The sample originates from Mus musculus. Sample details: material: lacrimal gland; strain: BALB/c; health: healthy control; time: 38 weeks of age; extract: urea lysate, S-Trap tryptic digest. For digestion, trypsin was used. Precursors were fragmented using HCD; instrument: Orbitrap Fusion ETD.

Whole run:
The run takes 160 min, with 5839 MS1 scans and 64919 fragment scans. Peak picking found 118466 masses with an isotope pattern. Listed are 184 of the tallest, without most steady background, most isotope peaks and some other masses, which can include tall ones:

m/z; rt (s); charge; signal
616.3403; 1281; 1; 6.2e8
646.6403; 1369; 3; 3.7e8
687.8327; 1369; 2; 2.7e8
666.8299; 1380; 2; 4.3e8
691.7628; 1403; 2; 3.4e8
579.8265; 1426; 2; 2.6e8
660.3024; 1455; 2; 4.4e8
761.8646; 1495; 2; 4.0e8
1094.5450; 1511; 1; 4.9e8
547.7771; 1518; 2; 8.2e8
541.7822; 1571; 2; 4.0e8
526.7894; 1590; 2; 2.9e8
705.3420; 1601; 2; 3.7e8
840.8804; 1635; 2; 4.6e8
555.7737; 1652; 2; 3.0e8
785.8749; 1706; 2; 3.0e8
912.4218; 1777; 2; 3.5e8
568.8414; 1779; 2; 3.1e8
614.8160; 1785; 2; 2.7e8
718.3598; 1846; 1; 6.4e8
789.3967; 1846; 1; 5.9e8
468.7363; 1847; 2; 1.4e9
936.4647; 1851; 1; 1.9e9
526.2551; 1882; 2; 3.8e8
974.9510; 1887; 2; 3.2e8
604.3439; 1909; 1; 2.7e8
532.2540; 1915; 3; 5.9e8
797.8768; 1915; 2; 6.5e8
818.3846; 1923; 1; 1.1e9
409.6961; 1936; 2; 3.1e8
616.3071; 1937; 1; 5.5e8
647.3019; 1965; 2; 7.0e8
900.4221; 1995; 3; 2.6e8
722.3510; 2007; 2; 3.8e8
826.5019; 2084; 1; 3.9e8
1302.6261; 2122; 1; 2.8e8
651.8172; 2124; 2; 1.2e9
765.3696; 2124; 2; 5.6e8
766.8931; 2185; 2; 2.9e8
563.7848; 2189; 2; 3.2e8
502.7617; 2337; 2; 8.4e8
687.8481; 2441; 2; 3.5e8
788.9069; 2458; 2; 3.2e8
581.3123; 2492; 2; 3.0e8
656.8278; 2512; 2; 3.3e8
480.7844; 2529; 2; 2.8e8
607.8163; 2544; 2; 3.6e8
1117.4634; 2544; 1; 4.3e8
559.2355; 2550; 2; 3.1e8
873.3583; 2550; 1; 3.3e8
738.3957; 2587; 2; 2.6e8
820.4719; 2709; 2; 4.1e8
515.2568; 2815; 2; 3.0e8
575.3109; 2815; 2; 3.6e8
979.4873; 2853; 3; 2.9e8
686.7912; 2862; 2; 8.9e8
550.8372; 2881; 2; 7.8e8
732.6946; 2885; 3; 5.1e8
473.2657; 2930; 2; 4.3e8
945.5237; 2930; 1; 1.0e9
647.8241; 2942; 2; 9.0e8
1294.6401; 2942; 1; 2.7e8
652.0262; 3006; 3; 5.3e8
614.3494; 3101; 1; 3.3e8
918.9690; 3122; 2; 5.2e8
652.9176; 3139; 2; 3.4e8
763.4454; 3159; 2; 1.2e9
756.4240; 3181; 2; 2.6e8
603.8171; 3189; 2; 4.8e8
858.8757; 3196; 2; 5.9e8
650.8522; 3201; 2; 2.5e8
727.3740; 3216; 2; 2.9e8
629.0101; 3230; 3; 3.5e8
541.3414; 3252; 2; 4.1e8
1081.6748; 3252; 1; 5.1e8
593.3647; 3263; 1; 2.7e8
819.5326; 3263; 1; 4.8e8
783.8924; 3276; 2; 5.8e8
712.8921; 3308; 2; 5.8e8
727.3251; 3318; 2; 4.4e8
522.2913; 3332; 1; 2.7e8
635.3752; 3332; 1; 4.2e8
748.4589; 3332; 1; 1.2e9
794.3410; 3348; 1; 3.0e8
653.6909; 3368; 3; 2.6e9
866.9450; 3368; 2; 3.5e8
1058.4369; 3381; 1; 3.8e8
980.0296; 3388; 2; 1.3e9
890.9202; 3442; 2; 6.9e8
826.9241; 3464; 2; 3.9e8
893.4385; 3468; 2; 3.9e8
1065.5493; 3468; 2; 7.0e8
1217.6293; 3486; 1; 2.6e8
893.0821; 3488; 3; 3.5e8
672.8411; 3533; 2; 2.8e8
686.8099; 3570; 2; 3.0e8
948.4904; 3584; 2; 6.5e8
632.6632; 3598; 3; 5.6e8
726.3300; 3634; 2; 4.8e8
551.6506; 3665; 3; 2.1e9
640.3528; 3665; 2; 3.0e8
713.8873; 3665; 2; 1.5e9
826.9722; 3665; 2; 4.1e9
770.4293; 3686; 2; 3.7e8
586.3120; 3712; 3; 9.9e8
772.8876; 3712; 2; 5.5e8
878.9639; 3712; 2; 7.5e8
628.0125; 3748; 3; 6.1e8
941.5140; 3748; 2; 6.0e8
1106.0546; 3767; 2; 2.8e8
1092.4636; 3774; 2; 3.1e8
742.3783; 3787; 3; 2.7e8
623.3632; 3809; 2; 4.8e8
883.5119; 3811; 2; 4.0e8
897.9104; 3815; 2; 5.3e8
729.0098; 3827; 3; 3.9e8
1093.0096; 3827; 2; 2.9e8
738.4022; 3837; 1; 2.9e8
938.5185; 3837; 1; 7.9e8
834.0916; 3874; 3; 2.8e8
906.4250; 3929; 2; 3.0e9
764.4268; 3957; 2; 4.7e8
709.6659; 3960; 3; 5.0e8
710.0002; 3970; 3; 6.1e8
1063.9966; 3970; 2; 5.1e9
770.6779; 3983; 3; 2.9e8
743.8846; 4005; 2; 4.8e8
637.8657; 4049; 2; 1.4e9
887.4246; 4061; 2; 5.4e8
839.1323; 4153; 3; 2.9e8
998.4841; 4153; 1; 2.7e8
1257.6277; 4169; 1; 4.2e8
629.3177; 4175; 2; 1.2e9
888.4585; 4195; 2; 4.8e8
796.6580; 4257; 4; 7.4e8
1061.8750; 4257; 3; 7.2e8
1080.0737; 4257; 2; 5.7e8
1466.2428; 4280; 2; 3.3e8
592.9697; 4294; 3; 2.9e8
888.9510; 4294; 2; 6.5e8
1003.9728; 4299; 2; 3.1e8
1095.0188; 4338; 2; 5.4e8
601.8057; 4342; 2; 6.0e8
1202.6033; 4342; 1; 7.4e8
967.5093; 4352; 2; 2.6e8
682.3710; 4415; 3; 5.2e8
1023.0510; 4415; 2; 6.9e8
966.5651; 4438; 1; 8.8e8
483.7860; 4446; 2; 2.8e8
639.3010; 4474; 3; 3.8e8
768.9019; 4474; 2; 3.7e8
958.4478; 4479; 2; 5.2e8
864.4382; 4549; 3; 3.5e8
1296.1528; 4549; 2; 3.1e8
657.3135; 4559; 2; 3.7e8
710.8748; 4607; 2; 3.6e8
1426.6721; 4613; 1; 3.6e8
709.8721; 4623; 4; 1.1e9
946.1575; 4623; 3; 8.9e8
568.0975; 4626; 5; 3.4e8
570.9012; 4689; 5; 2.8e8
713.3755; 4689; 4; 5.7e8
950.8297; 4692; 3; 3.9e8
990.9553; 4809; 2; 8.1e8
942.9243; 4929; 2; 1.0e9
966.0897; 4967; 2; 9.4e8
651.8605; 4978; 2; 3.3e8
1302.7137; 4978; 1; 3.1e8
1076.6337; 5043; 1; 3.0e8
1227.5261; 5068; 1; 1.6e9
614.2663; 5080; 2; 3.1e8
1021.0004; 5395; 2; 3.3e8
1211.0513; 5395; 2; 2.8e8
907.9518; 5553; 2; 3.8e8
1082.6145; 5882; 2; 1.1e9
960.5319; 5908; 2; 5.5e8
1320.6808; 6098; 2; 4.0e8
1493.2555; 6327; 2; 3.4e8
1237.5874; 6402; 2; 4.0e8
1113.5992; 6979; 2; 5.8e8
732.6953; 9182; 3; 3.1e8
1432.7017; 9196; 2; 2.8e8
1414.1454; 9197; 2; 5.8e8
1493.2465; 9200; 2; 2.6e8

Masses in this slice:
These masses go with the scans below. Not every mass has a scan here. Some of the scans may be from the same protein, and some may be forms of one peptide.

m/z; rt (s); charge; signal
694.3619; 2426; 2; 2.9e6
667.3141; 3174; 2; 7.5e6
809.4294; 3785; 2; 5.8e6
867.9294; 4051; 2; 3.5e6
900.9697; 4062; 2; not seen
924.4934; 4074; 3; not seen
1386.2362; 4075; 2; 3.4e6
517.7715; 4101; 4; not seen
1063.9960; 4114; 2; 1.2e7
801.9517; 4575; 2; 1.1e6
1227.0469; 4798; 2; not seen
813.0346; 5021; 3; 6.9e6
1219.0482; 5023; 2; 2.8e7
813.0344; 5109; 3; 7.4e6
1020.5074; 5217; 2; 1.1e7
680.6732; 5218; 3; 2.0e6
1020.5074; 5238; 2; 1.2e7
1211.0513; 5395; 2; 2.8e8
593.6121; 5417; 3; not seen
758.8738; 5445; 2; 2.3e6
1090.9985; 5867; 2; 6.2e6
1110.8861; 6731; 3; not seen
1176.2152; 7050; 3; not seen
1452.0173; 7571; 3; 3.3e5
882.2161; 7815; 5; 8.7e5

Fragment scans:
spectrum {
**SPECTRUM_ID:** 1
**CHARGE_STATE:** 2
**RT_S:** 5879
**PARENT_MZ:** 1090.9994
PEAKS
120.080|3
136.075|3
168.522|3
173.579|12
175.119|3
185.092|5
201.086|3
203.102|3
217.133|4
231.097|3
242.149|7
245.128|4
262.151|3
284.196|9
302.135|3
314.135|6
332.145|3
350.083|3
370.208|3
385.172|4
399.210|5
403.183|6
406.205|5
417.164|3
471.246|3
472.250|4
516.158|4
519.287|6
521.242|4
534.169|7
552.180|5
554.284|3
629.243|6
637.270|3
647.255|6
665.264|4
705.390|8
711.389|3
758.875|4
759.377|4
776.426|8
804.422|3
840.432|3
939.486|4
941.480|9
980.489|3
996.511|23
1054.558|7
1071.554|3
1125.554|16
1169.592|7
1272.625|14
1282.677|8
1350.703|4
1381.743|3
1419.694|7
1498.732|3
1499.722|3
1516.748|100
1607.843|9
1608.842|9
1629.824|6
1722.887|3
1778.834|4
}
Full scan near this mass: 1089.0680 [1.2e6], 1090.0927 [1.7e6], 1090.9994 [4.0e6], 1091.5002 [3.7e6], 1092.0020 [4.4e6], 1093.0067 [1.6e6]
Peak annotations: 120.080 -> imm. F | 136.075 -> imm. Y | 175.119 -> y1 | 185.092 -> b2-H2O | 201.086 -> internal EA | 203.102 -> b2 | 231.097 -> internal TE | 245.128 -> y2-NH3 | 262.151 -> y2 | 302.135 -> internal TEA | 314.135 -> b3-H2O | 332.145 -> b3 | 350.083 -> internal EAC[Methylthio] | 385.172 -> b4-H2O | 403.183 -> b4 | 406.205 -> y4 | 519.287 -> y5 | 521.242 -> internal PFFE | 534.169 -> b5-H2O | 552.180 -> b5 | 637.270 -> a6 | 647.255 -> b6-H2O | 665.264 -> b6 | 705.390 -> y7 | 758.875 -> y14^2 | 759.377 -> y14^2 isotope | 776.426 -> y8 | 939.486 -> y9 | 996.511 -> y10 | 1125.554 -> y11 | 1272.625 -> y12 | 1419.694 -> y13 | 1498.732 -> y14-H2O | 1499.722 -> y14-NH3 | 1516.748 -> y14 | 1629.824 -> y15 | 1778.834 -> y16
Candidate peptides:
1. TTEAC[Methylthio]LPFFEGYASVLSGSR | 0.99

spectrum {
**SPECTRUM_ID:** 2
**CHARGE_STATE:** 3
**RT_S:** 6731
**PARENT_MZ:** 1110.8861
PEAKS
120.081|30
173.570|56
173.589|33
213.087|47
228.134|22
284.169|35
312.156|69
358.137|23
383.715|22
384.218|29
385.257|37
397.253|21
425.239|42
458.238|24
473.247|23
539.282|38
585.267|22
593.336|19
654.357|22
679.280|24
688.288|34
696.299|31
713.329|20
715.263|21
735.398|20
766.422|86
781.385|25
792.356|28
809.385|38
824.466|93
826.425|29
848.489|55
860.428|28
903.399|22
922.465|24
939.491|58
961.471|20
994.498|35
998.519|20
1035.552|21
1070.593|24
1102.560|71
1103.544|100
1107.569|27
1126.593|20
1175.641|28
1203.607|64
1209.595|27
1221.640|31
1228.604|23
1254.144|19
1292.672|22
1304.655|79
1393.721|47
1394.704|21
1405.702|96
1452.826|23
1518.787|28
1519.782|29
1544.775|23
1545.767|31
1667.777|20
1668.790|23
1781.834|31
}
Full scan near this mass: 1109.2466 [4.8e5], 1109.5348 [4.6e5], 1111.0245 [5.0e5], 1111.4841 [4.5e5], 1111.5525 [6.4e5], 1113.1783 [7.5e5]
Peak annotations: 213.087 -> internal PD | 228.134 -> b2 | 284.169 -> y2 | 312.156 -> internal VPD | 358.137 -> internal QND | 384.218 -> y6^2 | 397.253 -> y3 | 425.239 -> internal PDVI | 539.282 -> internal PDVIN | 585.267 -> b5 | 654.357 -> y5 | 696.299 -> b6-NH3 | 713.329 -> b6 | 809.385 -> b7-NH3 | 824.466 -> y7 | 922.465 -> b8-NH3 | 939.491 -> b8 | 1102.560 -> y9 | 1103.544 -> y19^2 | 1107.569 -> b10-H2O | 1203.607 -> y10 | 1304.655 -> y11 | 1405.702 -> y12 | 1518.787 -> y13 | 1519.782 -> y13 isotope | 1667.777 -> y14 | 1668.790 -> y14 isotope | 1781.834 -> y15
Candidate peptides:
1. LNQNDQLLSVPDVINC[Methylthio]LTTTYDGLEQLHK | 0.99

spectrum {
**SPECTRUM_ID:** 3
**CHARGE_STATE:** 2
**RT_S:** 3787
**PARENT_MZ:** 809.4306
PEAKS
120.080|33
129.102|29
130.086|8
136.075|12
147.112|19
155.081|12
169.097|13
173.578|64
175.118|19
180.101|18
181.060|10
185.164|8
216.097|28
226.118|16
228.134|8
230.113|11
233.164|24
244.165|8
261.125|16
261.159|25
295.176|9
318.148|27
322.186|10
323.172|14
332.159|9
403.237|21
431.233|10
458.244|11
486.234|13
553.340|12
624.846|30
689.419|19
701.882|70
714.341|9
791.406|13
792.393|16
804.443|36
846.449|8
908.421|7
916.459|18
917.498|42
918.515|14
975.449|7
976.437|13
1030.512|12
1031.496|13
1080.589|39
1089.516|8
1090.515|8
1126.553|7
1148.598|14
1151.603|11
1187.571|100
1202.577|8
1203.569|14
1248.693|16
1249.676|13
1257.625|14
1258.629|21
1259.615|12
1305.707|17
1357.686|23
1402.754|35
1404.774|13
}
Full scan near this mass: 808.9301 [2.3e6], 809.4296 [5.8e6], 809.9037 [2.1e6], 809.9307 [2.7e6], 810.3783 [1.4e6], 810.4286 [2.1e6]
Peak annotations: 129.102 -> y1-H2O | 130.086 -> y1-NH3 | 136.075 -> imm. Y | 147.112 -> y1 | 216.097 -> b2 | 226.118 -> internal GPA | 323.172 -> internal PGPA | 332.159 -> internal PAY | 486.234 -> internal PGPAY | 624.846 -> y11^2 | 689.419 -> y6 | 701.882 -> y13^2 | 804.443 -> y7 | 1080.589 -> y9 | 1126.553 -> b11-NH3 | 1248.693 -> y11 | 1257.625 -> b12 | 1258.629 -> b12 isotope | 1305.707 -> y12 | 1402.754 -> y13
Candidate peptides:
1. SQPGPAYLDTLNTLK | 0.99

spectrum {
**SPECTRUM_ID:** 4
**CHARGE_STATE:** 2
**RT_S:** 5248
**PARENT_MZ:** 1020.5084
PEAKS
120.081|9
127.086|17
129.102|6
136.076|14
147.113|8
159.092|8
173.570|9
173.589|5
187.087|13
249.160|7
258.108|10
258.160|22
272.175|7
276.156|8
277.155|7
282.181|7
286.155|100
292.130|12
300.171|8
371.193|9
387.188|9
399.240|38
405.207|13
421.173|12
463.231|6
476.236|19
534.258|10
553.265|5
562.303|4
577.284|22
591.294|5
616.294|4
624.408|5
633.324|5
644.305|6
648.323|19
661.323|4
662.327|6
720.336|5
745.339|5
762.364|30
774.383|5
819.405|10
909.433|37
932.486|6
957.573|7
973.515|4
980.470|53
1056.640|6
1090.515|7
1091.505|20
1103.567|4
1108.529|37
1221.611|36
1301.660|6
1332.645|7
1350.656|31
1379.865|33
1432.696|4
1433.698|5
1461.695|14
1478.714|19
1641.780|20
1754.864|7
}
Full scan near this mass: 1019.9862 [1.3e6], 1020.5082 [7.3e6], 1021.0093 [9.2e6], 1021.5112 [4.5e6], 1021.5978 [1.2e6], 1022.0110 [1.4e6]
Peak annotations: 120.081 -> imm. F | 129.102 -> y1-H2O | 136.076 -> imm. Y | 147.113 -> y1 | 159.092 -> imm. W | 249.160 -> internal LY-CO | 258.108 -> internal QE | 258.160 -> a2 | 272.175 -> internal WL-CO | 276.156 -> y2 | 277.155 -> internal LY | 286.155 -> b2 | 292.130 -> internal YQ | 300.171 -> internal WL | 371.193 -> internal QEL | 387.188 -> y3-H2O | 399.240 -> b3 | 421.173 -> internal YQE | 476.236 -> y4 | 534.258 -> internal LYQE | 562.303 -> b4 | 577.284 -> y5 | 591.294 -> internal WLYQ | 648.323 -> y6 | 745.339 -> y7-NH3 | 762.364 -> y7 | 819.405 -> b6 | 909.433 -> y8 | 932.486 -> b7 | 980.470 -> y9 | 1090.515 -> y10-H2O | 1091.505 -> y10-NH3 | 1108.529 -> y10 | 1221.611 -> y11 | 1332.645 -> y12-H2O | 1350.656 -> y12 | 1461.695 -> y13-NH3 | 1478.714 -> y13 | 1641.780 -> y14 | 1754.864 -> y15
Candidate peptides:
1. VWLYQELQAFNATAEEK | 0.99

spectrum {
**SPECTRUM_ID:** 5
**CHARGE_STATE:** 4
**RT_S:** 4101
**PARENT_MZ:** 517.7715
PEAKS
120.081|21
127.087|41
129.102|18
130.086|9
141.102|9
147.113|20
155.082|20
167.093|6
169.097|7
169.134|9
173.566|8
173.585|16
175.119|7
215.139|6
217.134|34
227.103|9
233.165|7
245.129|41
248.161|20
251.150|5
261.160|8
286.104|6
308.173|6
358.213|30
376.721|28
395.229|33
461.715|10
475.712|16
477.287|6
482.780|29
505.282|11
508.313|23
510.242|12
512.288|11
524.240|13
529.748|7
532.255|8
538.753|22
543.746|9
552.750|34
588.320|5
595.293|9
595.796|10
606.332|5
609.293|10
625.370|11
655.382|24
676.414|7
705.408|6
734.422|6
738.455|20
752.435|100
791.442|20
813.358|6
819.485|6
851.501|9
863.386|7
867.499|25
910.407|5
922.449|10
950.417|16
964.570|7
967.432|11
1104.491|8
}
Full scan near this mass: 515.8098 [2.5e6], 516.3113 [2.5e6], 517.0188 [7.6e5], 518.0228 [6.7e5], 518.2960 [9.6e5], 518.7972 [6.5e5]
Peak annotations: 120.081 -> imm. F | 127.087 -> a2 | 129.102 -> y1-H2O | 130.086 -> y1-NH3 | 147.113 -> y1 | 155.082 -> b2 | 217.134 -> internal PF-CO | 233.165 -> internal FI-CO | 245.129 -> internal PF | 248.161 -> y2 | 251.150 -> internal HL | 261.160 -> internal FI | 308.173 -> internal HLG | 358.213 -> internal PFI | 376.721 -> y6^2 | 395.229 -> y3 | 505.282 -> internal PFIF | 508.313 -> y4 | 543.746 -> b11-H2O^2 | 552.750 -> b11^2 | 606.332 -> internal PFIFT | 609.293 -> b12^2 | 655.382 -> y5 | 734.422 -> y6-H2O | 752.435 -> y6 | 851.501 -> y7 | 910.407 -> b9 | 967.432 -> b10 | 1104.491 -> b11
Candidate peptides:
1. GPSSEAMHLGHLVPFIFTK | 0.99

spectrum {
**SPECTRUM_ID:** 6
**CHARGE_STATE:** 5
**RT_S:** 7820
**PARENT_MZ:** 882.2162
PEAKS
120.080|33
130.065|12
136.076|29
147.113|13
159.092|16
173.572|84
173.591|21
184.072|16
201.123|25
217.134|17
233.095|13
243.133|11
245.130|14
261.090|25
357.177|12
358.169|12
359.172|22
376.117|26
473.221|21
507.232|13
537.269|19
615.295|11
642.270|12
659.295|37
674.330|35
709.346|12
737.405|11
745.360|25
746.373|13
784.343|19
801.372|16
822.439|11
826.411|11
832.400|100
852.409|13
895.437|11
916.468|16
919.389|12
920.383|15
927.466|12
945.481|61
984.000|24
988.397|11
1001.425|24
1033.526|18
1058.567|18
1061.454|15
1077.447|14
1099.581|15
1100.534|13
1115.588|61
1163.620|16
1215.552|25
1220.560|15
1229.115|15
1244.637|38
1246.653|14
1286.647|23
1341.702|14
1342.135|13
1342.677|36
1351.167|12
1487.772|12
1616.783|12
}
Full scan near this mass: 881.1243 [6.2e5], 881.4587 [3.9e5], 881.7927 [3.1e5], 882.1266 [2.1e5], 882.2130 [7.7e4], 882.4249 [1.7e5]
Peak annotations: 120.080 -> imm. F | 147.113 -> y1 | 159.092 -> imm. W | 201.123 -> internal IS | 217.134 -> internal PF-CO | 233.095 -> internal ME-CO | 243.133 -> internal IE | 245.130 -> internal PF | 261.090 -> internal ME | 357.177 -> internal DLQ | 359.172 -> internal PFN | 376.117 -> internal MED | 507.232 -> internal DMFI | 537.269 -> y4 | 615.295 -> b6 | 659.295 -> internal PFNNW | 674.330 -> y5 | 745.360 -> y6 | 784.343 -> b7-NH3 | 801.372 -> b7 | 832.400 -> y7 | 927.466 -> y8-H2O | 945.481 -> y8 | 984.000 -> y17^2 | 1033.526 -> y18^2 | 1058.567 -> y9 | 1061.454 -> b9 | 1115.588 -> y10 | 1163.620 -> y20^2 | 1244.637 -> y11 | 1286.647 -> y22^2
Candidate peptides:
1. AAPFNNWMESAMEDLQDMFIVHTIEEIEGLISAHDQFK | 0.90

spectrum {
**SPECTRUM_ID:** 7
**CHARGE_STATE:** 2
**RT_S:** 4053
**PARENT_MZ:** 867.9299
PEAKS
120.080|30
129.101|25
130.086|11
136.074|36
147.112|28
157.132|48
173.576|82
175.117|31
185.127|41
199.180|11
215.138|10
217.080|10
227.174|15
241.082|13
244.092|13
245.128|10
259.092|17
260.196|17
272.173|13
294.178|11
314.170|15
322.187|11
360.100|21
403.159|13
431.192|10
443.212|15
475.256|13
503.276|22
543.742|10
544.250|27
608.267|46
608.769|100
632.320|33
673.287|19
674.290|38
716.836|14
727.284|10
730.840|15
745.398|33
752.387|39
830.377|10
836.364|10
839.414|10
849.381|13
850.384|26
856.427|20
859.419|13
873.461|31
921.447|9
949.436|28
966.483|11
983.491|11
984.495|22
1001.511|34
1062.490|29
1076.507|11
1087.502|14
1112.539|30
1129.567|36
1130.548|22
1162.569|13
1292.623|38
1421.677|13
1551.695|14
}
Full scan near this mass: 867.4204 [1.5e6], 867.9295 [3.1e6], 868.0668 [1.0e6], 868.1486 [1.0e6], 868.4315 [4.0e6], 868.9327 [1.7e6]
Peak annotations: 129.101 -> y1-H2O | 130.086 -> y1-NH3 | 136.074 -> imm. Y | 147.112 -> y1 | 157.132 -> a2 | 185.127 -> b2 | 260.196 -> y2 | 314.170 -> b3 | 443.212 -> b4 | 503.276 -> y4 | 632.320 -> y5 | 745.398 -> y6 | 856.427 -> y7-NH3 | 859.419 -> p-NH3^2 | 873.461 -> y7 | 983.491 -> y8-H2O | 984.495 -> y8-NH3 | 1001.511 -> y8 | 1112.539 -> y9-NH3 | 1129.567 -> y9 | 1292.623 -> y10 | 1421.677 -> y11
Candidate peptides:
1. ALEEYQQQLENELK | 0.99

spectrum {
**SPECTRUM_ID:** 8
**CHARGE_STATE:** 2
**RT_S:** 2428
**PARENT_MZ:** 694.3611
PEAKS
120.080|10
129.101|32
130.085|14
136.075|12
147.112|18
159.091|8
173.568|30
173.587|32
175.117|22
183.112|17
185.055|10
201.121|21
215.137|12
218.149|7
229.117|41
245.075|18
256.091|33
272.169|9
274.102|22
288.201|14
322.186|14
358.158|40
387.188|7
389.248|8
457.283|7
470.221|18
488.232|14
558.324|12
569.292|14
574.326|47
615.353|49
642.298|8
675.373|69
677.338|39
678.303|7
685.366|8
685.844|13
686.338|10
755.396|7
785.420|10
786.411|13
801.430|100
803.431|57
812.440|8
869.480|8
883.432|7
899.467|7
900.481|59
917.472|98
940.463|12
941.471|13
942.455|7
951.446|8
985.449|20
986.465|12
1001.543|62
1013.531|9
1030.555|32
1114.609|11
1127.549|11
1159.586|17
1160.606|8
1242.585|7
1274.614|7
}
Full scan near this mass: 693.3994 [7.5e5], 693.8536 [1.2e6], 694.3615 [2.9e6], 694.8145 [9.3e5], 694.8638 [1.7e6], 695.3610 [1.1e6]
Peak annotations: 175.117 -> y1 | 201.121 -> a2 | 229.117 -> b2 | 288.201 -> y2 | 358.158 -> b3 | 389.248 -> y3 | 574.326 -> y5 | 675.373 -> y6 | 685.844 -> p-NH3^2 | 785.420 -> y7-H2O | 786.411 -> y7-NH3 | 803.431 -> y7 | 899.467 -> y8-H2O | 917.472 -> y8 | 1013.531 -> y9-NH3 | 1030.555 -> y9 | 1159.586 -> y10 | 1274.614 -> y11
Candidate peptides:
1. LDELNQTGQTLR | 0.99

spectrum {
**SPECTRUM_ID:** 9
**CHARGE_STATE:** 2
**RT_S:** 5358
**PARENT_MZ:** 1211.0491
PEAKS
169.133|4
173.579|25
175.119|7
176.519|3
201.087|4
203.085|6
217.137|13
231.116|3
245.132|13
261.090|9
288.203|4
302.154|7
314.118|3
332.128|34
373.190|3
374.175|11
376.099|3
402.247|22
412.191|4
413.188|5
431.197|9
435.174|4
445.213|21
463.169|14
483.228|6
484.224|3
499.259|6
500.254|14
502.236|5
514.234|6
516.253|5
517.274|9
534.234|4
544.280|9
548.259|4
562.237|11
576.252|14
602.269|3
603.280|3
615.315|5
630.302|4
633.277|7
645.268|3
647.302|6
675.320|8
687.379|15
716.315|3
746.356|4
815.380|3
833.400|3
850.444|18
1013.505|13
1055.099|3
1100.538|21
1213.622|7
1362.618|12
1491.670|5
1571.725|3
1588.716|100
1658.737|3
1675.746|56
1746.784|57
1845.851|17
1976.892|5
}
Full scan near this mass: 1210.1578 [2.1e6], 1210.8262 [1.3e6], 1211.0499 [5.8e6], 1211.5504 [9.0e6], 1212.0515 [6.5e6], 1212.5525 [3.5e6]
Peak annotations: 175.119 -> y1 | 201.087 -> internal EA | 203.085 -> internal AM | 217.137 -> a2 | 231.116 -> internal MV | 245.132 -> b2 | 261.090 -> internal ME | 288.203 -> y2 | 302.154 -> internal AMV | 314.118 -> internal MEA-H2O | 332.128 -> internal MEA | 373.190 -> internal AMVA | 374.175 -> b3 | 376.099 -> internal PEC[Methylthio] | 402.247 -> y3 | 431.197 -> internal EAMV | 445.213 -> b4 | 463.169 -> internal MEAM | 499.259 -> y4-H2O | 517.274 -> y4 | 548.259 -> a5 | 576.252 -> b5 | 675.320 -> b6 | 687.379 -> y6 | 746.356 -> b7 | 815.380 -> b8-H2O | 850.444 -> y7 | 1013.505 -> y8 | 1100.538 -> y9 | 1213.622 -> y10 | 1362.618 -> y11 | 1491.670 -> y12 | 1588.716 -> y13 | 1675.746 -> y14 | 1746.784 -> y15 | 1845.851 -> y16 | 1976.892 -> y17
Candidate peptides:
1. IMEAMVASPEC[Methylthio]LSYYGLDNIR | 0.99

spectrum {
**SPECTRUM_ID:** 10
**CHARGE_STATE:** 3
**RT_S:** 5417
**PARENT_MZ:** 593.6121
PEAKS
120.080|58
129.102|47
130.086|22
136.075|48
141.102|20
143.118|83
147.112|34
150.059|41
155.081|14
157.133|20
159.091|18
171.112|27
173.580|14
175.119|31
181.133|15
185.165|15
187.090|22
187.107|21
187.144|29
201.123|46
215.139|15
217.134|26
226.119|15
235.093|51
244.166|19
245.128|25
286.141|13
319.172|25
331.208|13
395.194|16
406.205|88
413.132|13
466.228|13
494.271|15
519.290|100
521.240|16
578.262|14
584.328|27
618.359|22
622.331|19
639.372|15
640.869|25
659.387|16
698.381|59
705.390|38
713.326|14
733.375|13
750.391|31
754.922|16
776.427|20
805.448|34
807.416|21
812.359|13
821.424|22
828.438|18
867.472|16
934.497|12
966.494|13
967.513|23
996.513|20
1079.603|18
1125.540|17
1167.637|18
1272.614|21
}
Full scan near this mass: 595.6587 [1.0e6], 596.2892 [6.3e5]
Relative to scan 1, this peptide measures about 402.17 Da lighter. The peaks in common include scan 1's y1, y4, y5, y7, y8, y10 and y12.
Peak annotations: 120.080 -> imm. F | 136.075 -> imm. Y | 175.119 -> y1 | 235.093 -> a2 | 245.128 -> y2-NH3 | 319.172 -> y3 | 406.205 -> y4 | 519.290 -> y5 | 521.240 -> internal PFFE | 578.262 -> internal PFFEG | 618.359 -> y6 | 705.390 -> y7 | 776.427 -> y8 | 996.513 -> y10 | 1272.614 -> y12
Candidate peptides:
1. C[Methylthio]LPFFEGYASVLSGSR | 0.99

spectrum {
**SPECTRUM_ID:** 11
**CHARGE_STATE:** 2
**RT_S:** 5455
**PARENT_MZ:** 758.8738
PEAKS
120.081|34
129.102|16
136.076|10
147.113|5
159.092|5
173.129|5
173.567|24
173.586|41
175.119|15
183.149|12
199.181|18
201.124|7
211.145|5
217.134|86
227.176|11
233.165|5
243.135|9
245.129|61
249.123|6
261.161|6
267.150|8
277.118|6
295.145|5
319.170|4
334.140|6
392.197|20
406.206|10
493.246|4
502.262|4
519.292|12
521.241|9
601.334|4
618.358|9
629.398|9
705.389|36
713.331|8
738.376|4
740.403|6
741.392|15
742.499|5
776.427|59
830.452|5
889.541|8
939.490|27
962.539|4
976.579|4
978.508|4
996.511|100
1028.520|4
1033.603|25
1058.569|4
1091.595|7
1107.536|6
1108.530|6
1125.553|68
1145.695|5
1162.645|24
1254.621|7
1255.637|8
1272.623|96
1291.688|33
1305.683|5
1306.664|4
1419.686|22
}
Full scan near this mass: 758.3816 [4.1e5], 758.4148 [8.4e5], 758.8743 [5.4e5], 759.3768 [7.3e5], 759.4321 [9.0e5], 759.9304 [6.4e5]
Against scan 10, this peptide measures about 262.08 Da lighter. Recurring here: scan 10's y3, y4, y5, y6, y7, y8, y10 and y12.
Peak annotations: 120.081 -> imm. F | 136.076 -> imm. Y | 173.129 -> internal LS-CO | 175.119 -> y1 | 201.124 -> internal LS | 217.134 -> a2 | 245.129 -> b2 | 249.123 -> internal FE-CO | 267.150 -> internal FF-CO | 277.118 -> internal FE | 295.145 -> internal FF | 319.170 -> y3 | 334.140 -> internal FEG | 392.197 -> b3 | 406.206 -> y4 | 493.246 -> a4 | 502.262 -> y5-NH3 | 519.292 -> y5 | 521.241 -> b4 | 601.334 -> y6-NH3 | 618.358 -> y6 | 705.389 -> y7 | 776.427 -> y8 | 939.490 -> y9 | 978.508 -> y10-H2O | 996.511 -> y10 | 1107.536 -> y11-H2O | 1108.530 -> y11-NH3 | 1125.553 -> y11 | 1254.621 -> y12-H2O | 1272.623 -> y12 | 1419.686 -> y13
Candidate peptides:
1. PFFEGYASVLSGSR | 0.99

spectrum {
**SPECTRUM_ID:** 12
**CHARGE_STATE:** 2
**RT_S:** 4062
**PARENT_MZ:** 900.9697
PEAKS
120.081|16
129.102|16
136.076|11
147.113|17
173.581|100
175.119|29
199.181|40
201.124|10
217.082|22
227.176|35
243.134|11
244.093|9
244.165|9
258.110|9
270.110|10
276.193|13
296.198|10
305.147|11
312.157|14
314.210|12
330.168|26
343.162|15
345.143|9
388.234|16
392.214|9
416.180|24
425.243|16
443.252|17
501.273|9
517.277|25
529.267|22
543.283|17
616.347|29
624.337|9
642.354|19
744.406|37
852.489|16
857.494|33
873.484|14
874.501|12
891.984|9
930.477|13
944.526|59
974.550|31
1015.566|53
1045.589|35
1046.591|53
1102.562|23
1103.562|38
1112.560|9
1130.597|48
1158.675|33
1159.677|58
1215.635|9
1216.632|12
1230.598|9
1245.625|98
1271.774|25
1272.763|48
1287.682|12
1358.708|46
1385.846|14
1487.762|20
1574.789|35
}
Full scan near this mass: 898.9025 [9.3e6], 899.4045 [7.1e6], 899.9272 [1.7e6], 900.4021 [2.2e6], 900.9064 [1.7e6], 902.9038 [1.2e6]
Peak annotations: 175.119 -> y1 | 199.181 -> a2 | 201.124 -> internal LS | 217.082 -> internal SE | 227.176 -> b2 | 243.134 -> internal EL | 296.198 -> b3-H2O | 312.157 -> internal LSE-H2O | 314.210 -> b3 | 330.168 -> internal LSE | 343.162 -> internal VEN | 388.234 -> y3 | 425.243 -> b4-H2O | 443.252 -> b4 | 517.277 -> y4 | 616.347 -> y5 | 744.406 -> y6 | 857.494 -> y7 | 891.984 -> p-H2O^2 | 944.526 -> y8 | 1015.566 -> y9 | 1130.597 -> y10 | 1245.625 -> y11 | 1358.708 -> y12 | 1487.762 -> y13 | 1574.789 -> y14
Candidate peptides:
1. LLSELDDASLQVENVR | 0.99

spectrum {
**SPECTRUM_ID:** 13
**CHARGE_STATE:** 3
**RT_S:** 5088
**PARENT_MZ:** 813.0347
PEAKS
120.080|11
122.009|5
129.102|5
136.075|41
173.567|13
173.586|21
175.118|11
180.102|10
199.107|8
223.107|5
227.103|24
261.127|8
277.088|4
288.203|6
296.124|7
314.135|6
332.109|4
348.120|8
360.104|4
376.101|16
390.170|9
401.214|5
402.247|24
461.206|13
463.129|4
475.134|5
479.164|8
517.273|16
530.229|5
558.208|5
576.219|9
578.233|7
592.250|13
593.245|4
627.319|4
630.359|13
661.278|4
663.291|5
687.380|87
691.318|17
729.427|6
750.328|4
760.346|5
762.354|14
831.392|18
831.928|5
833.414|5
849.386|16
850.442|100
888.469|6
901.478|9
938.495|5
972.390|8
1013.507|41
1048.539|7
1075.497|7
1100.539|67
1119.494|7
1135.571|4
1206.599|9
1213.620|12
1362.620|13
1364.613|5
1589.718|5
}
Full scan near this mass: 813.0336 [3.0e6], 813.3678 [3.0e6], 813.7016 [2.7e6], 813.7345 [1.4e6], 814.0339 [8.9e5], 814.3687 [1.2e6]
Compared with scan 9, the neutral mass is about 16.00 Da heavier. Recurring here: scan 9's y3, y4, y6, y7, y8, y9, y10 and y11. Moved by the same mass: that scan's b2 to 261.127, b3 to 390.170, b4 to 461.206, b5 to 592.250, b6 to 691.318.
Peak annotations: 136.075 -> imm. Y | 175.118 -> y1 | 199.107 -> internal PE-CO | 227.103 -> internal PE | 261.127 -> b2 | 277.088 -> internal M[Oxidation]E | 288.203 -> y2 | 296.124 -> internal SPE-H2O | 314.135 -> internal SPE | 348.120 -> internal M[Oxidation]EA | 376.101 -> internal PEC[Methylthio] | 390.170 -> b3 | 402.247 -> y3 | 461.206 -> b4 | 463.129 -> internal SPEC[Methylthio] | 479.164 -> internal M[Oxidation]EAM | 517.273 -> y4 | 576.219 -> internal PEC[Methylthio]LS | 592.250 -> b5 | 627.319 -> b6-CH4SO | 630.359 -> y5 | 687.380 -> y6 | 691.318 -> b6 | 762.354 -> b7 | 833.414 -> y7-NH3 | 849.386 -> b8 | 850.442 -> y7 | 1013.507 -> y8 | 1100.539 -> y9 | 1213.620 -> y10 | 1362.620 -> y11
Candidate peptides:
1. IM[Oxidation]EAMVASPEC[Methylthio]LSYYGLDNIR | 0.99

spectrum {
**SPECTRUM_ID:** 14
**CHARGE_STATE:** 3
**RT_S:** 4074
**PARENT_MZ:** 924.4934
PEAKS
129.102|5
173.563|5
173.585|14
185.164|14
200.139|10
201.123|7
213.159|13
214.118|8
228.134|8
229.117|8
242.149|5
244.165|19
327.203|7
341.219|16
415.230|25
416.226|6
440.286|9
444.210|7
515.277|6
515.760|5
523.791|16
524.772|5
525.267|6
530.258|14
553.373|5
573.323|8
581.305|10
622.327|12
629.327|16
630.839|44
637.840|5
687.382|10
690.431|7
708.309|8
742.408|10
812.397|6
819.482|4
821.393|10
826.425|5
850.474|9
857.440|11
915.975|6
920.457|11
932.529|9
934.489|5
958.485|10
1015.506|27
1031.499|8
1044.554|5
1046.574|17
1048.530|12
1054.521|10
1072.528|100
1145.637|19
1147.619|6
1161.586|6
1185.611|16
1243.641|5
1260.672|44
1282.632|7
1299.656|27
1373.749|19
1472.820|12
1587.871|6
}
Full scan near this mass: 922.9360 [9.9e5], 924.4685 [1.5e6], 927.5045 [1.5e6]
Peak annotations: 129.102 -> y1-H2O | 185.164 -> a2 | 200.139 -> internal QV-CO | 201.123 -> internal DL-CO | 213.159 -> b2 | 214.118 -> internal NV | 228.134 -> internal QV | 229.117 -> internal DL | 242.149 -> internal LQ | 244.165 -> y2 | 327.203 -> internal LVN | 341.219 -> b3 | 415.230 -> y4 | 440.286 -> b4 | 515.277 -> b9-NH3^2 | 523.791 -> b9^2 | 530.258 -> y5 | 553.373 -> b5 | 573.323 -> b10^2 | 622.327 -> b11-NH3^2 | 629.327 -> y6 | 630.839 -> b11^2 | 687.382 -> b12^2 | 690.431 -> b6 | 742.408 -> y7 | 850.474 -> b15^2 | 857.440 -> y8 | 932.529 -> b8 | 958.485 -> y9 | 1015.506 -> y10 | 1046.574 -> b9 | 1054.521 -> y11-H2O | 1072.528 -> y11 | 1145.637 -> b10 | 1185.611 -> y12 | 1243.641 -> b11-NH3 | 1260.672 -> b11 | 1282.632 -> y13-NH3 | 1299.656 -> y13 | 1373.749 -> b12 | 1472.820 -> b13
Candidate peptides:
1. VLQVLHQNNVDLVNIGGTDIVDGNPK | 0.99

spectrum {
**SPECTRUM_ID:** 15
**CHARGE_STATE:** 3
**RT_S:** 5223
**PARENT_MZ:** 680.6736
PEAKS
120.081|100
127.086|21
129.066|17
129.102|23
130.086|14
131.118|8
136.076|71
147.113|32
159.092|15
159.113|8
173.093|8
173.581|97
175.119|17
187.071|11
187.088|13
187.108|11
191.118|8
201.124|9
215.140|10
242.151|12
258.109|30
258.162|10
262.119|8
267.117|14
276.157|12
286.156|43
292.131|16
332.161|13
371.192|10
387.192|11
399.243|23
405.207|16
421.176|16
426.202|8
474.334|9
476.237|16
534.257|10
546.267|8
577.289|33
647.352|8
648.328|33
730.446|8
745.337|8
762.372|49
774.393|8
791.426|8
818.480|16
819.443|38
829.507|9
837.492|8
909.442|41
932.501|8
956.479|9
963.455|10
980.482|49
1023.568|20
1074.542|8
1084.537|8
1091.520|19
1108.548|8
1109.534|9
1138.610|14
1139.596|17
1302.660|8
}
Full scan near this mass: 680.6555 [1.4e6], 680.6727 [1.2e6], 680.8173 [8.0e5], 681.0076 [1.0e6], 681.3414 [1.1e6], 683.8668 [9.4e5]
The same neutral mass as scan 4, at another charge and at about the same time. The peaks in common include scan 4's y2, y4, y5, y6, y7, y8, y9 and y10.
Peak annotations: 120.081 -> imm. F | 129.102 -> y1-H2O | 130.086 -> y1-NH3 | 136.076 -> imm. Y | 147.113 -> y1 | 159.092 -> imm. W | 173.093 -> internal AT | 242.151 -> internal LQ | 258.109 -> internal QE | 258.162 -> a2 | 262.119 -> internal FN | 276.157 -> y2 | 286.156 -> b2 | 292.131 -> internal YQ | 387.192 -> y3-H2O | 399.243 -> b3 | 405.207 -> y3 | 421.176 -> internal YQE | 476.237 -> y4 | 546.267 -> y10-NH3^2 | 577.289 -> y5 | 648.328 -> y6 | 745.337 -> y7-NH3 | 762.372 -> y7 | 909.442 -> y8 | 932.501 -> b7 | 963.455 -> y9-NH3 | 980.482 -> y9 | 1091.520 -> y10-NH3 | 1108.548 -> y10
Candidate peptides:
1. VWLYQELQAFNATAEEK | 0.99

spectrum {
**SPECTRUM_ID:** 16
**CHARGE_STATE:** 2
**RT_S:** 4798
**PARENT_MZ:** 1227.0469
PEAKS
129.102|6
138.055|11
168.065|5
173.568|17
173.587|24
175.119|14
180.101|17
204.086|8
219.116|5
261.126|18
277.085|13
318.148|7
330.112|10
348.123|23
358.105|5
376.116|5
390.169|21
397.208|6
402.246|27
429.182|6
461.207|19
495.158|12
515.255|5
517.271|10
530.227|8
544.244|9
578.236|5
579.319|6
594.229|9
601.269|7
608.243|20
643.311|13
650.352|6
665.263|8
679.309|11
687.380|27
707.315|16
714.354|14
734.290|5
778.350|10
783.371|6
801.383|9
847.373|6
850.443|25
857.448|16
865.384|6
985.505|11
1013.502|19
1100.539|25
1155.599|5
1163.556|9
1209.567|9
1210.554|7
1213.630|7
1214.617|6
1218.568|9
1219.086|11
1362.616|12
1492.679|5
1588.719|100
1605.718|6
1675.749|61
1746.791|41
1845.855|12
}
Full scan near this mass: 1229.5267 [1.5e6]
Relative to scan 13, this peptide measures about 16.00 Da heavier. The peaks in common include scan 13's y3, y4, y6, y7, y8, y9, y10 and y11. Moved by the same mass: scan 13's b5 to 608.243, b6 to 707.315, b7 to 778.350, b8 to 865.384.
Peak annotations: 175.119 -> y1 | 261.126 -> b2 | 277.085 -> internal M[Oxidation]E | 318.148 -> internal AM[Oxidation]V | 330.112 -> internal M[Oxidation]EA-H2O | 348.123 -> internal M[Oxidation]EA | 390.169 -> b3 | 397.208 -> b4-CH4SO | 402.246 -> y3 | 461.207 -> b4 | 495.158 -> internal M[Oxidation]EAM[Oxidation] | 517.271 -> y4 | 544.244 -> b5-CH4SO | 608.243 -> b5 | 643.311 -> b6-CH4SO | 687.380 -> y6 | 707.315 -> b6 | 714.354 -> b7-CH4SO | 778.350 -> b7 | 801.383 -> b8-CH4SO | 847.373 -> b8-H2O | 850.443 -> y7 | 865.384 -> b8 | 1013.502 -> y8 | 1100.539 -> y9 | 1213.630 -> y10 | 1362.616 -> y11 | 1588.719 -> y13 | 1675.749 -> y14 | 1746.791 -> y15 | 1845.855 -> y16
Candidate peptides:
1. IM[Oxidation]EAM[Oxidation]VASPEC[Methylthio]LSYYGLDNIR | 0.99

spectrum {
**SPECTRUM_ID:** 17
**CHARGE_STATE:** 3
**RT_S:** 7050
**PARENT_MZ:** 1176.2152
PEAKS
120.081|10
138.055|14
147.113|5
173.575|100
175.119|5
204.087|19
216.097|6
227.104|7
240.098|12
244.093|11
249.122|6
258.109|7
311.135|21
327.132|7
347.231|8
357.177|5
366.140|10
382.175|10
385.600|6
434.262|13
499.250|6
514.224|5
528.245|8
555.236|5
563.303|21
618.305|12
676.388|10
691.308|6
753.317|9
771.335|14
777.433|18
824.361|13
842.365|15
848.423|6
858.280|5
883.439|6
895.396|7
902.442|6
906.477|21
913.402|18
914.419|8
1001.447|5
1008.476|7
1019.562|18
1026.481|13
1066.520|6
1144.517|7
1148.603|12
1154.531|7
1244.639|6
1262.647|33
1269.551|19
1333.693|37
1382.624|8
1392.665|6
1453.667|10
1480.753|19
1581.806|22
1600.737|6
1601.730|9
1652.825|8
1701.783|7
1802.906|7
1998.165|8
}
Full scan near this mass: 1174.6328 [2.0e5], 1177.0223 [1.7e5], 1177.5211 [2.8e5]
Peak annotations: 120.081 -> imm. F | 147.113 -> y1 | 216.097 -> internal QS | 240.098 -> b2-H2O | 244.093 -> internal DQ | 249.122 -> internal TF | 258.109 -> b2 | 311.135 -> b3-H2O | 347.231 -> y3 | 357.177 -> internal QLD | 382.175 -> b4-H2O | 434.262 -> y4 | 528.245 -> b5 | 563.303 -> y5 | 676.388 -> y6 | 753.317 -> b8-H2O | 771.335 -> b8 | 777.433 -> y7 | 824.361 -> b9-H2O | 842.365 -> b9 | 895.396 -> b10-H2O | 906.477 -> y8 | 913.402 -> b10 | 1008.476 -> b11-H2O | 1019.562 -> y9 | 1026.481 -> b11 | 1148.603 -> y10 | 1154.531 -> b12 | 1244.639 -> y11-H2O | 1262.647 -> y11 | 1333.693 -> y12 | 1480.753 -> y13 | 1581.806 -> y14 | 1652.825 -> y15
Candidate peptides:
1. EQAAQGDAAALQSQLDQC[Methylthio]ATFANEIETIESSLK | 0.99
Looks chimeric with: DFPEYTFAIADEEDYATEVK, 2+, precursor 1177.02. Ions: 1269.551 -> y11 | 1382.624 -> y12 | 1453.667 -> y13 | 1600.737 -> y14 | 1701.783 -> y15

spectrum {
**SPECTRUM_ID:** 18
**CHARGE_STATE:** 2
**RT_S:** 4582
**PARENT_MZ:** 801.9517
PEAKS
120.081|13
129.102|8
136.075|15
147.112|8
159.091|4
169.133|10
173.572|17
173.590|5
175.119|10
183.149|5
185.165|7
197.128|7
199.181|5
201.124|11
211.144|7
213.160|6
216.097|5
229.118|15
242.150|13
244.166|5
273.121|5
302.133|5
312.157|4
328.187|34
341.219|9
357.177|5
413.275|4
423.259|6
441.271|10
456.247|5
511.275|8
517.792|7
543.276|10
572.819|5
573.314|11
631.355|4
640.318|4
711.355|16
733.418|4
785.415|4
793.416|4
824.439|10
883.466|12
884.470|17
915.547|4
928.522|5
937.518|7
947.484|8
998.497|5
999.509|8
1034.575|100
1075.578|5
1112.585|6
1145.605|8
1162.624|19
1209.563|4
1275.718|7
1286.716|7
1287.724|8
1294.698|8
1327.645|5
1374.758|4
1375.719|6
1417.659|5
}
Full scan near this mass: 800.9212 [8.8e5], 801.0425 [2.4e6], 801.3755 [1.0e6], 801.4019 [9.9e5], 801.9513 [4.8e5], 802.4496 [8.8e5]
Peak annotations: 175.119 -> y1 | 183.149 -> internal PL-CO | 185.165 -> internal VL-CO | 201.124 -> a2 | 211.144 -> internal PL | 213.160 -> internal VL | 229.118 -> b2 | 242.150 -> internal LQ | 328.187 -> b3 | 341.219 -> internal VLQ | 413.275 -> a4 | 423.259 -> b4-H2O | 441.271 -> b4 | 456.247 -> internal DVLQ | 511.275 -> y4 | 517.792 -> y9^2 | 572.819 -> y10-H2O^2 | 573.314 -> y10-NH3^2 | 640.318 -> y5 | 711.355 -> y6 | 824.439 -> y7 | 937.518 -> y8 | 1034.575 -> y9 | 1145.605 -> y10-NH3 | 1162.624 -> y10 | 1275.718 -> y11
Candidate peptides:
1. IDVLQPLIAEHQAR | 0.99

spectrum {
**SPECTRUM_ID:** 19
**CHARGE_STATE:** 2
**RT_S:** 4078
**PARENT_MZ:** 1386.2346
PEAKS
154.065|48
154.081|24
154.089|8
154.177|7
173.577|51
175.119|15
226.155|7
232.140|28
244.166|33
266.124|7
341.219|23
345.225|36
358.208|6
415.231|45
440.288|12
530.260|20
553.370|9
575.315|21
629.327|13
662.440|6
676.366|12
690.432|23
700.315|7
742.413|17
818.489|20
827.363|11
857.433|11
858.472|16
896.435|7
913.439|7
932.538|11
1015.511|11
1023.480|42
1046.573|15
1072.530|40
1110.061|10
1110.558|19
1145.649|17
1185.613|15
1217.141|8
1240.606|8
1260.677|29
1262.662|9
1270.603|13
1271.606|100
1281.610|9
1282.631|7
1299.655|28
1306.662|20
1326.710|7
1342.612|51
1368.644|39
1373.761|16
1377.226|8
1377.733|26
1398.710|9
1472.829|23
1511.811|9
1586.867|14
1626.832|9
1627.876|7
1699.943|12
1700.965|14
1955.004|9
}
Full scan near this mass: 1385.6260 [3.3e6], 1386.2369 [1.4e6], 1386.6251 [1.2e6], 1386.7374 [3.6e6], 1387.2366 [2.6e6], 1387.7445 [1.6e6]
Same neutral mass as scan 14, at another charge and at about the same time. Shared peaks include scan 14's y5, y6, y7, y8, y10, y11, y12 and y13.
Peak annotations: 226.155 -> y2-H2O | 244.166 -> y2 | 266.124 -> internal HQ | 341.219 -> b3 | 358.208 -> y3 | 415.231 -> y4 | 440.288 -> b4 | 530.260 -> y5 | 553.370 -> b5 | 629.327 -> y6 | 662.440 -> a6 | 690.432 -> b6 | 742.413 -> y7 | 818.489 -> b7 | 857.433 -> y8 | 932.538 -> b8 | 1015.511 -> y10 | 1046.573 -> b9 | 1072.530 -> y11 | 1110.061 -> y21^2 | 1110.558 -> y21^2 isotope | 1145.649 -> b10 | 1185.613 -> y12 | 1260.677 -> b11 | 1282.631 -> y13-NH3 | 1299.655 -> y13 | 1373.761 -> b12 | 1377.226 -> p-H2O^2 | 1377.733 -> p-NH3^2 | 1398.710 -> y14 | 1472.829 -> b13 | 1511.811 -> y15 | 1586.867 -> b14 | 1626.832 -> y16 | 1699.943 -> b15
Candidate peptides:
1. VLQVLHQNNVDLVNIGGTDIVDGNPK | 0.99

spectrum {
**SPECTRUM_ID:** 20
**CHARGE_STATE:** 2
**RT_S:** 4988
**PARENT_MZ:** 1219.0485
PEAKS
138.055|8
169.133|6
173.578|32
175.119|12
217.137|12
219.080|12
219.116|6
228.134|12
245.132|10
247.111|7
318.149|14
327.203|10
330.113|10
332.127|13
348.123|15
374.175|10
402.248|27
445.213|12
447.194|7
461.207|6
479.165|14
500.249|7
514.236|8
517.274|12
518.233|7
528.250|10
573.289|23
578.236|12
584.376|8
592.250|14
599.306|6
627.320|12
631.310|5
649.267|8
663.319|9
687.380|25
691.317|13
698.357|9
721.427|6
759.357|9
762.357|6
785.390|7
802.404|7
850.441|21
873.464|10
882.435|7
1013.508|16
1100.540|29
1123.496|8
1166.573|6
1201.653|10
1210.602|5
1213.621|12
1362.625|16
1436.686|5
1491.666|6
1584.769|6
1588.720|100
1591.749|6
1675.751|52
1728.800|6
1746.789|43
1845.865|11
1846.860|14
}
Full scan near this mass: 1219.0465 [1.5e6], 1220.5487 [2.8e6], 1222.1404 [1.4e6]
The same neutral mass as scan 13, in a different charge state, but 2 min earlier. A modification may sit on another residue here, which would move the fragments between the two sites. Recurring here: scan 13's y3, y4, y6, y7, y8, y9, y10 and y11.
Peak annotations: 175.119 -> y1 | 217.137 -> a2 | 219.080 -> internal AM[Oxidation] | 219.116 -> internal M[Oxidation]V-CO | 228.134 -> internal NI | 245.132 -> b2 | 247.111 -> internal M[Oxidation]V | 318.149 -> internal AM[Oxidation]V | 330.113 -> internal EAM[Oxidation]-H2O | 332.127 -> internal MEA | 348.123 -> internal EAM[Oxidation] | 374.175 -> b3 | 402.248 -> y3 | 445.213 -> b4 | 447.194 -> internal EAM[Oxidation]V | 479.165 -> internal MEAM[Oxidation] | 500.249 -> y4-NH3 | 517.274 -> y4 | 528.250 -> b5-CH4SO | 592.250 -> b5 | 627.320 -> b6-CH4SO | 663.319 -> a6 | 687.380 -> y6 | 691.317 -> b6 | 698.357 -> b7-CH4SO | 762.357 -> b7 | 785.390 -> b8-CH4SO | 850.441 -> y7 | 1013.508 -> y8 | 1100.540 -> y9 | 1213.621 -> y10 | 1362.625 -> y11 | 1491.666 -> y12 | 1588.720 -> y13 | 1675.751 -> y14 | 1746.789 -> y15 | 1845.865 -> y16 | 1846.860 -> y16 isotope
Candidate peptides:
1. IMEAM[Oxidation]VASPEC[Methylthio]LSYYGLDNIR | 0.99

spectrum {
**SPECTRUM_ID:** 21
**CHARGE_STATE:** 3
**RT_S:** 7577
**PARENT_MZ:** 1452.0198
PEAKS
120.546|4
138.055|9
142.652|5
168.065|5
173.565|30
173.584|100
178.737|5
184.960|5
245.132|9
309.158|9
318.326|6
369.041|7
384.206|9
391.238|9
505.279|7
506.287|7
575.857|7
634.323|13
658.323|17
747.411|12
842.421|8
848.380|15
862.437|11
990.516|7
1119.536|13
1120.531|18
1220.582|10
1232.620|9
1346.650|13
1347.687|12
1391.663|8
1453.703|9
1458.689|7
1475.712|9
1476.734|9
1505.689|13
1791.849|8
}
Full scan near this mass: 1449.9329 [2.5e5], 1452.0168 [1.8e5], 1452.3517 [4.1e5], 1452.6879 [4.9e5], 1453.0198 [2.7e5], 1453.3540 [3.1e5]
Peak annotations: 245.132 -> b2 | 309.158 -> y5-NH3^2 | 391.238 -> y3 | 505.279 -> y4 | 634.323 -> y5 | 658.323 -> b6 | 747.411 -> y6 | 842.421 -> b8 | 862.437 -> y7 | 1119.536 -> y9 | 1120.531 -> y9 isotope | 1220.582 -> b11 | 1232.620 -> y10 | 1346.650 -> y11 | 1458.689 -> y12-NH3 | 1475.712 -> y12 | 1505.689 -> b14 | 1791.849 -> y33-NH3^2
Candidate peptides:
1. MLIGQDPSSYQGLDPAGTVQAAESFSDLENLEQDIENMLK | 0.90

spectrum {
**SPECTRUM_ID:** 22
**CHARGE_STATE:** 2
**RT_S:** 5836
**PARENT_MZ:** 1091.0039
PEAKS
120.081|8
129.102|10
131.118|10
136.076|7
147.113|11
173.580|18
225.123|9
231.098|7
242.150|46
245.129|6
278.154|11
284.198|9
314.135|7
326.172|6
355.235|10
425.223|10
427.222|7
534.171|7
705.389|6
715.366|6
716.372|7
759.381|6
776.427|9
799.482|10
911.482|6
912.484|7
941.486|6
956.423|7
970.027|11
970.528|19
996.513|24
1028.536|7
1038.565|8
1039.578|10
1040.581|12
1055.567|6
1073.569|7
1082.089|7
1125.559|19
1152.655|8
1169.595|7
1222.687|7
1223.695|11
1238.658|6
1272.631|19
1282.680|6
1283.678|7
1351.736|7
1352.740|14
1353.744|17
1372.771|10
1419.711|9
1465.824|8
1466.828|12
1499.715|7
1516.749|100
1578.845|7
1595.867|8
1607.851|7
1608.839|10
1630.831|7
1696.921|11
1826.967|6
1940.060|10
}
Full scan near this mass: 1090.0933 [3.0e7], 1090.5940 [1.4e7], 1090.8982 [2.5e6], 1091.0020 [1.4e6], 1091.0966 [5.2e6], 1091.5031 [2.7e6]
Same precursor as scan 1. Shared peaks include that scan's y7, y8, y10, y11, y12, y13 and y14.
Peak annotations: 120.081 -> imm. F | 136.076 -> imm. Y | 245.129 -> y2-NH3 | 314.135 -> b3-H2O | 534.171 -> b5-H2O | 705.389 -> y7 | 776.427 -> y8 | 996.513 -> y10 | 1125.559 -> y11 | 1272.631 -> y12 | 1419.711 -> y13 | 1499.715 -> y14-NH3 | 1516.749 -> y14
Candidate peptides:
1. TTEAC[Methylthio]LPFFEGYASVLSGSR | 0.90

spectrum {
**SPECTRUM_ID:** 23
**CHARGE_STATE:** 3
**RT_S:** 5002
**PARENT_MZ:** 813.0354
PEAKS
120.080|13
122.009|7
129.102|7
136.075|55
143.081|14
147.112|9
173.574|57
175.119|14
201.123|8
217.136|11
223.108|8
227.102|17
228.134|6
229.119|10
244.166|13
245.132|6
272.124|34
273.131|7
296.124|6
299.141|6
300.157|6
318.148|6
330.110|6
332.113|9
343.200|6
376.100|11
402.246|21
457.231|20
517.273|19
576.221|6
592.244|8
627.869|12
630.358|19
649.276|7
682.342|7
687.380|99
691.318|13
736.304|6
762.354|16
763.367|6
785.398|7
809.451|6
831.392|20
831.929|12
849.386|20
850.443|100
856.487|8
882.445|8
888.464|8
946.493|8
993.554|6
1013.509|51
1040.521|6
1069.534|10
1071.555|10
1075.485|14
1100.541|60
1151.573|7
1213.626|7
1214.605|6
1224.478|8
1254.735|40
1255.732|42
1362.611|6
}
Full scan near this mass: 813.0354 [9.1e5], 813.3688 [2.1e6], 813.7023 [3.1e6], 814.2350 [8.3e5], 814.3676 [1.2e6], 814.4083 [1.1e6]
Same neutral mass as scan 20, at another charge and at about the same time. The peaks in common include scan 20's y3, y4, y6, y7, y8, y9, y10 and y11.
Peak annotations: 136.075 -> imm. Y | 175.119 -> y1 | 201.123 -> internal LS | 217.136 -> a2 | 227.102 -> internal PE | 228.134 -> internal NI | 229.119 -> internal LD | 245.132 -> b2 | 318.148 -> internal AM[Oxidation]V | 376.100 -> internal PEC[Methylthio] | 402.246 -> y3 | 517.273 -> y4 | 592.244 -> b5 | 630.358 -> y5 | 687.380 -> y6 | 691.318 -> b6 | 762.354 -> b7 | 849.386 -> b8 | 850.443 -> y7 | 882.445 -> b9-CH4SO | 1013.509 -> y8 | 1075.485 -> b10 | 1100.541 -> y9 | 1213.626 -> y10 | 1224.478 -> b11 | 1362.611 -> y11
Candidate peptides:
1. IMEAM[Oxidation]VASPEC[Methylthio]LSYYGLDNIR | 0.95

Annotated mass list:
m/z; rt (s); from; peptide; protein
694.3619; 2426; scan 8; LDELNQTGQTLR; Utrn
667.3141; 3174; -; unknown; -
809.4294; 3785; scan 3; SQPGPAYLDTLNTLK; Utrn
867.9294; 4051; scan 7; ALEEYQQQLENELK; Utrn
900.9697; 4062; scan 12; LLSELDDASLQVENVR; Utrn
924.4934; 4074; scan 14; VLQVLHQNNVDLVNIGGTDIVDGNPK; Utrn
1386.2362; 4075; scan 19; VLQVLHQNNVDLVNIGGTDIVDGNPK; Utrn
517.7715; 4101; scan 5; GPSSEAMHLGHLVPFIFTK; Wars1
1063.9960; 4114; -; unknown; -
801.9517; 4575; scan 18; IDVLQPLIAEHQAR; Wars1
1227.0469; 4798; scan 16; IM[Oxidation]EAM[Oxidation]VASPEC[Methylthio]LSYYGLDNIR; Scgb2b20
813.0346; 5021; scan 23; IMEAM[Oxidation]VASPEC[Methylthio]LSYYGLDNIR; Scgb2b20
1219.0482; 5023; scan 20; IMEAM[Oxidation]VASPEC[Methylthio]LSYYGLDNIR; Scgb2b20
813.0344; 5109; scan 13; IM[Oxidation]EAMVASPEC[Methylthio]LSYYGLDNIR; Scgb2b20
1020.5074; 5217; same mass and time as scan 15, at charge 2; VWLYQELQAFNATAEEK; Scgb2b20
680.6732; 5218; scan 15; VWLYQELQAFNATAEEK; Scgb2b20
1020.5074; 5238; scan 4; VWLYQELQAFNATAEEK; Scgb2b20
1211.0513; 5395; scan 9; IMEAMVASPEC[Methylthio]LSYYGLDNIR; Scgb2b20
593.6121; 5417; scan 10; C[Methylthio]LPFFEGYASVLSGSR; Scgb2b20
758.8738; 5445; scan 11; PFFEGYASVLSGSR; Scgb2b20
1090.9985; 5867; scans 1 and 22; TTEAC[Methylthio]LPFFEGYASVLSGSR; Scgb2b20
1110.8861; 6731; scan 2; LNQNDQLLSVPDVINC[Methylthio]LTTTYDGLEQLHK; Utrn
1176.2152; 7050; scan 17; EQAAQGDAAALQSQLDQC[Methylthio]ATFANEIETIESSLK; Utrn
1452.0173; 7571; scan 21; MLIGQDPSSYQGLDPAGTVQAAESFSDLENLEQDIENMLK; Utrn
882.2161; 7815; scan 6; AAPFNNWMESAMEDLQDMFIVHTIEEIEGLISAHDQFK; Actn4

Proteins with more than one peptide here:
- Scans 1, 4, 9, 10, 11, 13, 15, 16, 20, 22 and 23: 5 peptides of Secretoglobin family 2B member 20 (Scgb2b20, Q9JI02). These scans cover residues 20-56 and 80-100 of its 112 residues.
- Scans 2, 3, 7, 8, 12, 14, 17, 19 and 21: 8 peptides of Utrophin (Utrn, E9Q6R7). These scans cover residues 96-121, 745-756, 892-920, 1042-1074, 1693-1708, 1749-1788 and 2893-2921 of its 3430 residues.
- Scans 5 and 18: 2 peptides of Tryptophan--tRNA ligase, cytoplasmic (Wars1, P32921). These scans cover residues 167-185 and 439-452 of its 481 residues.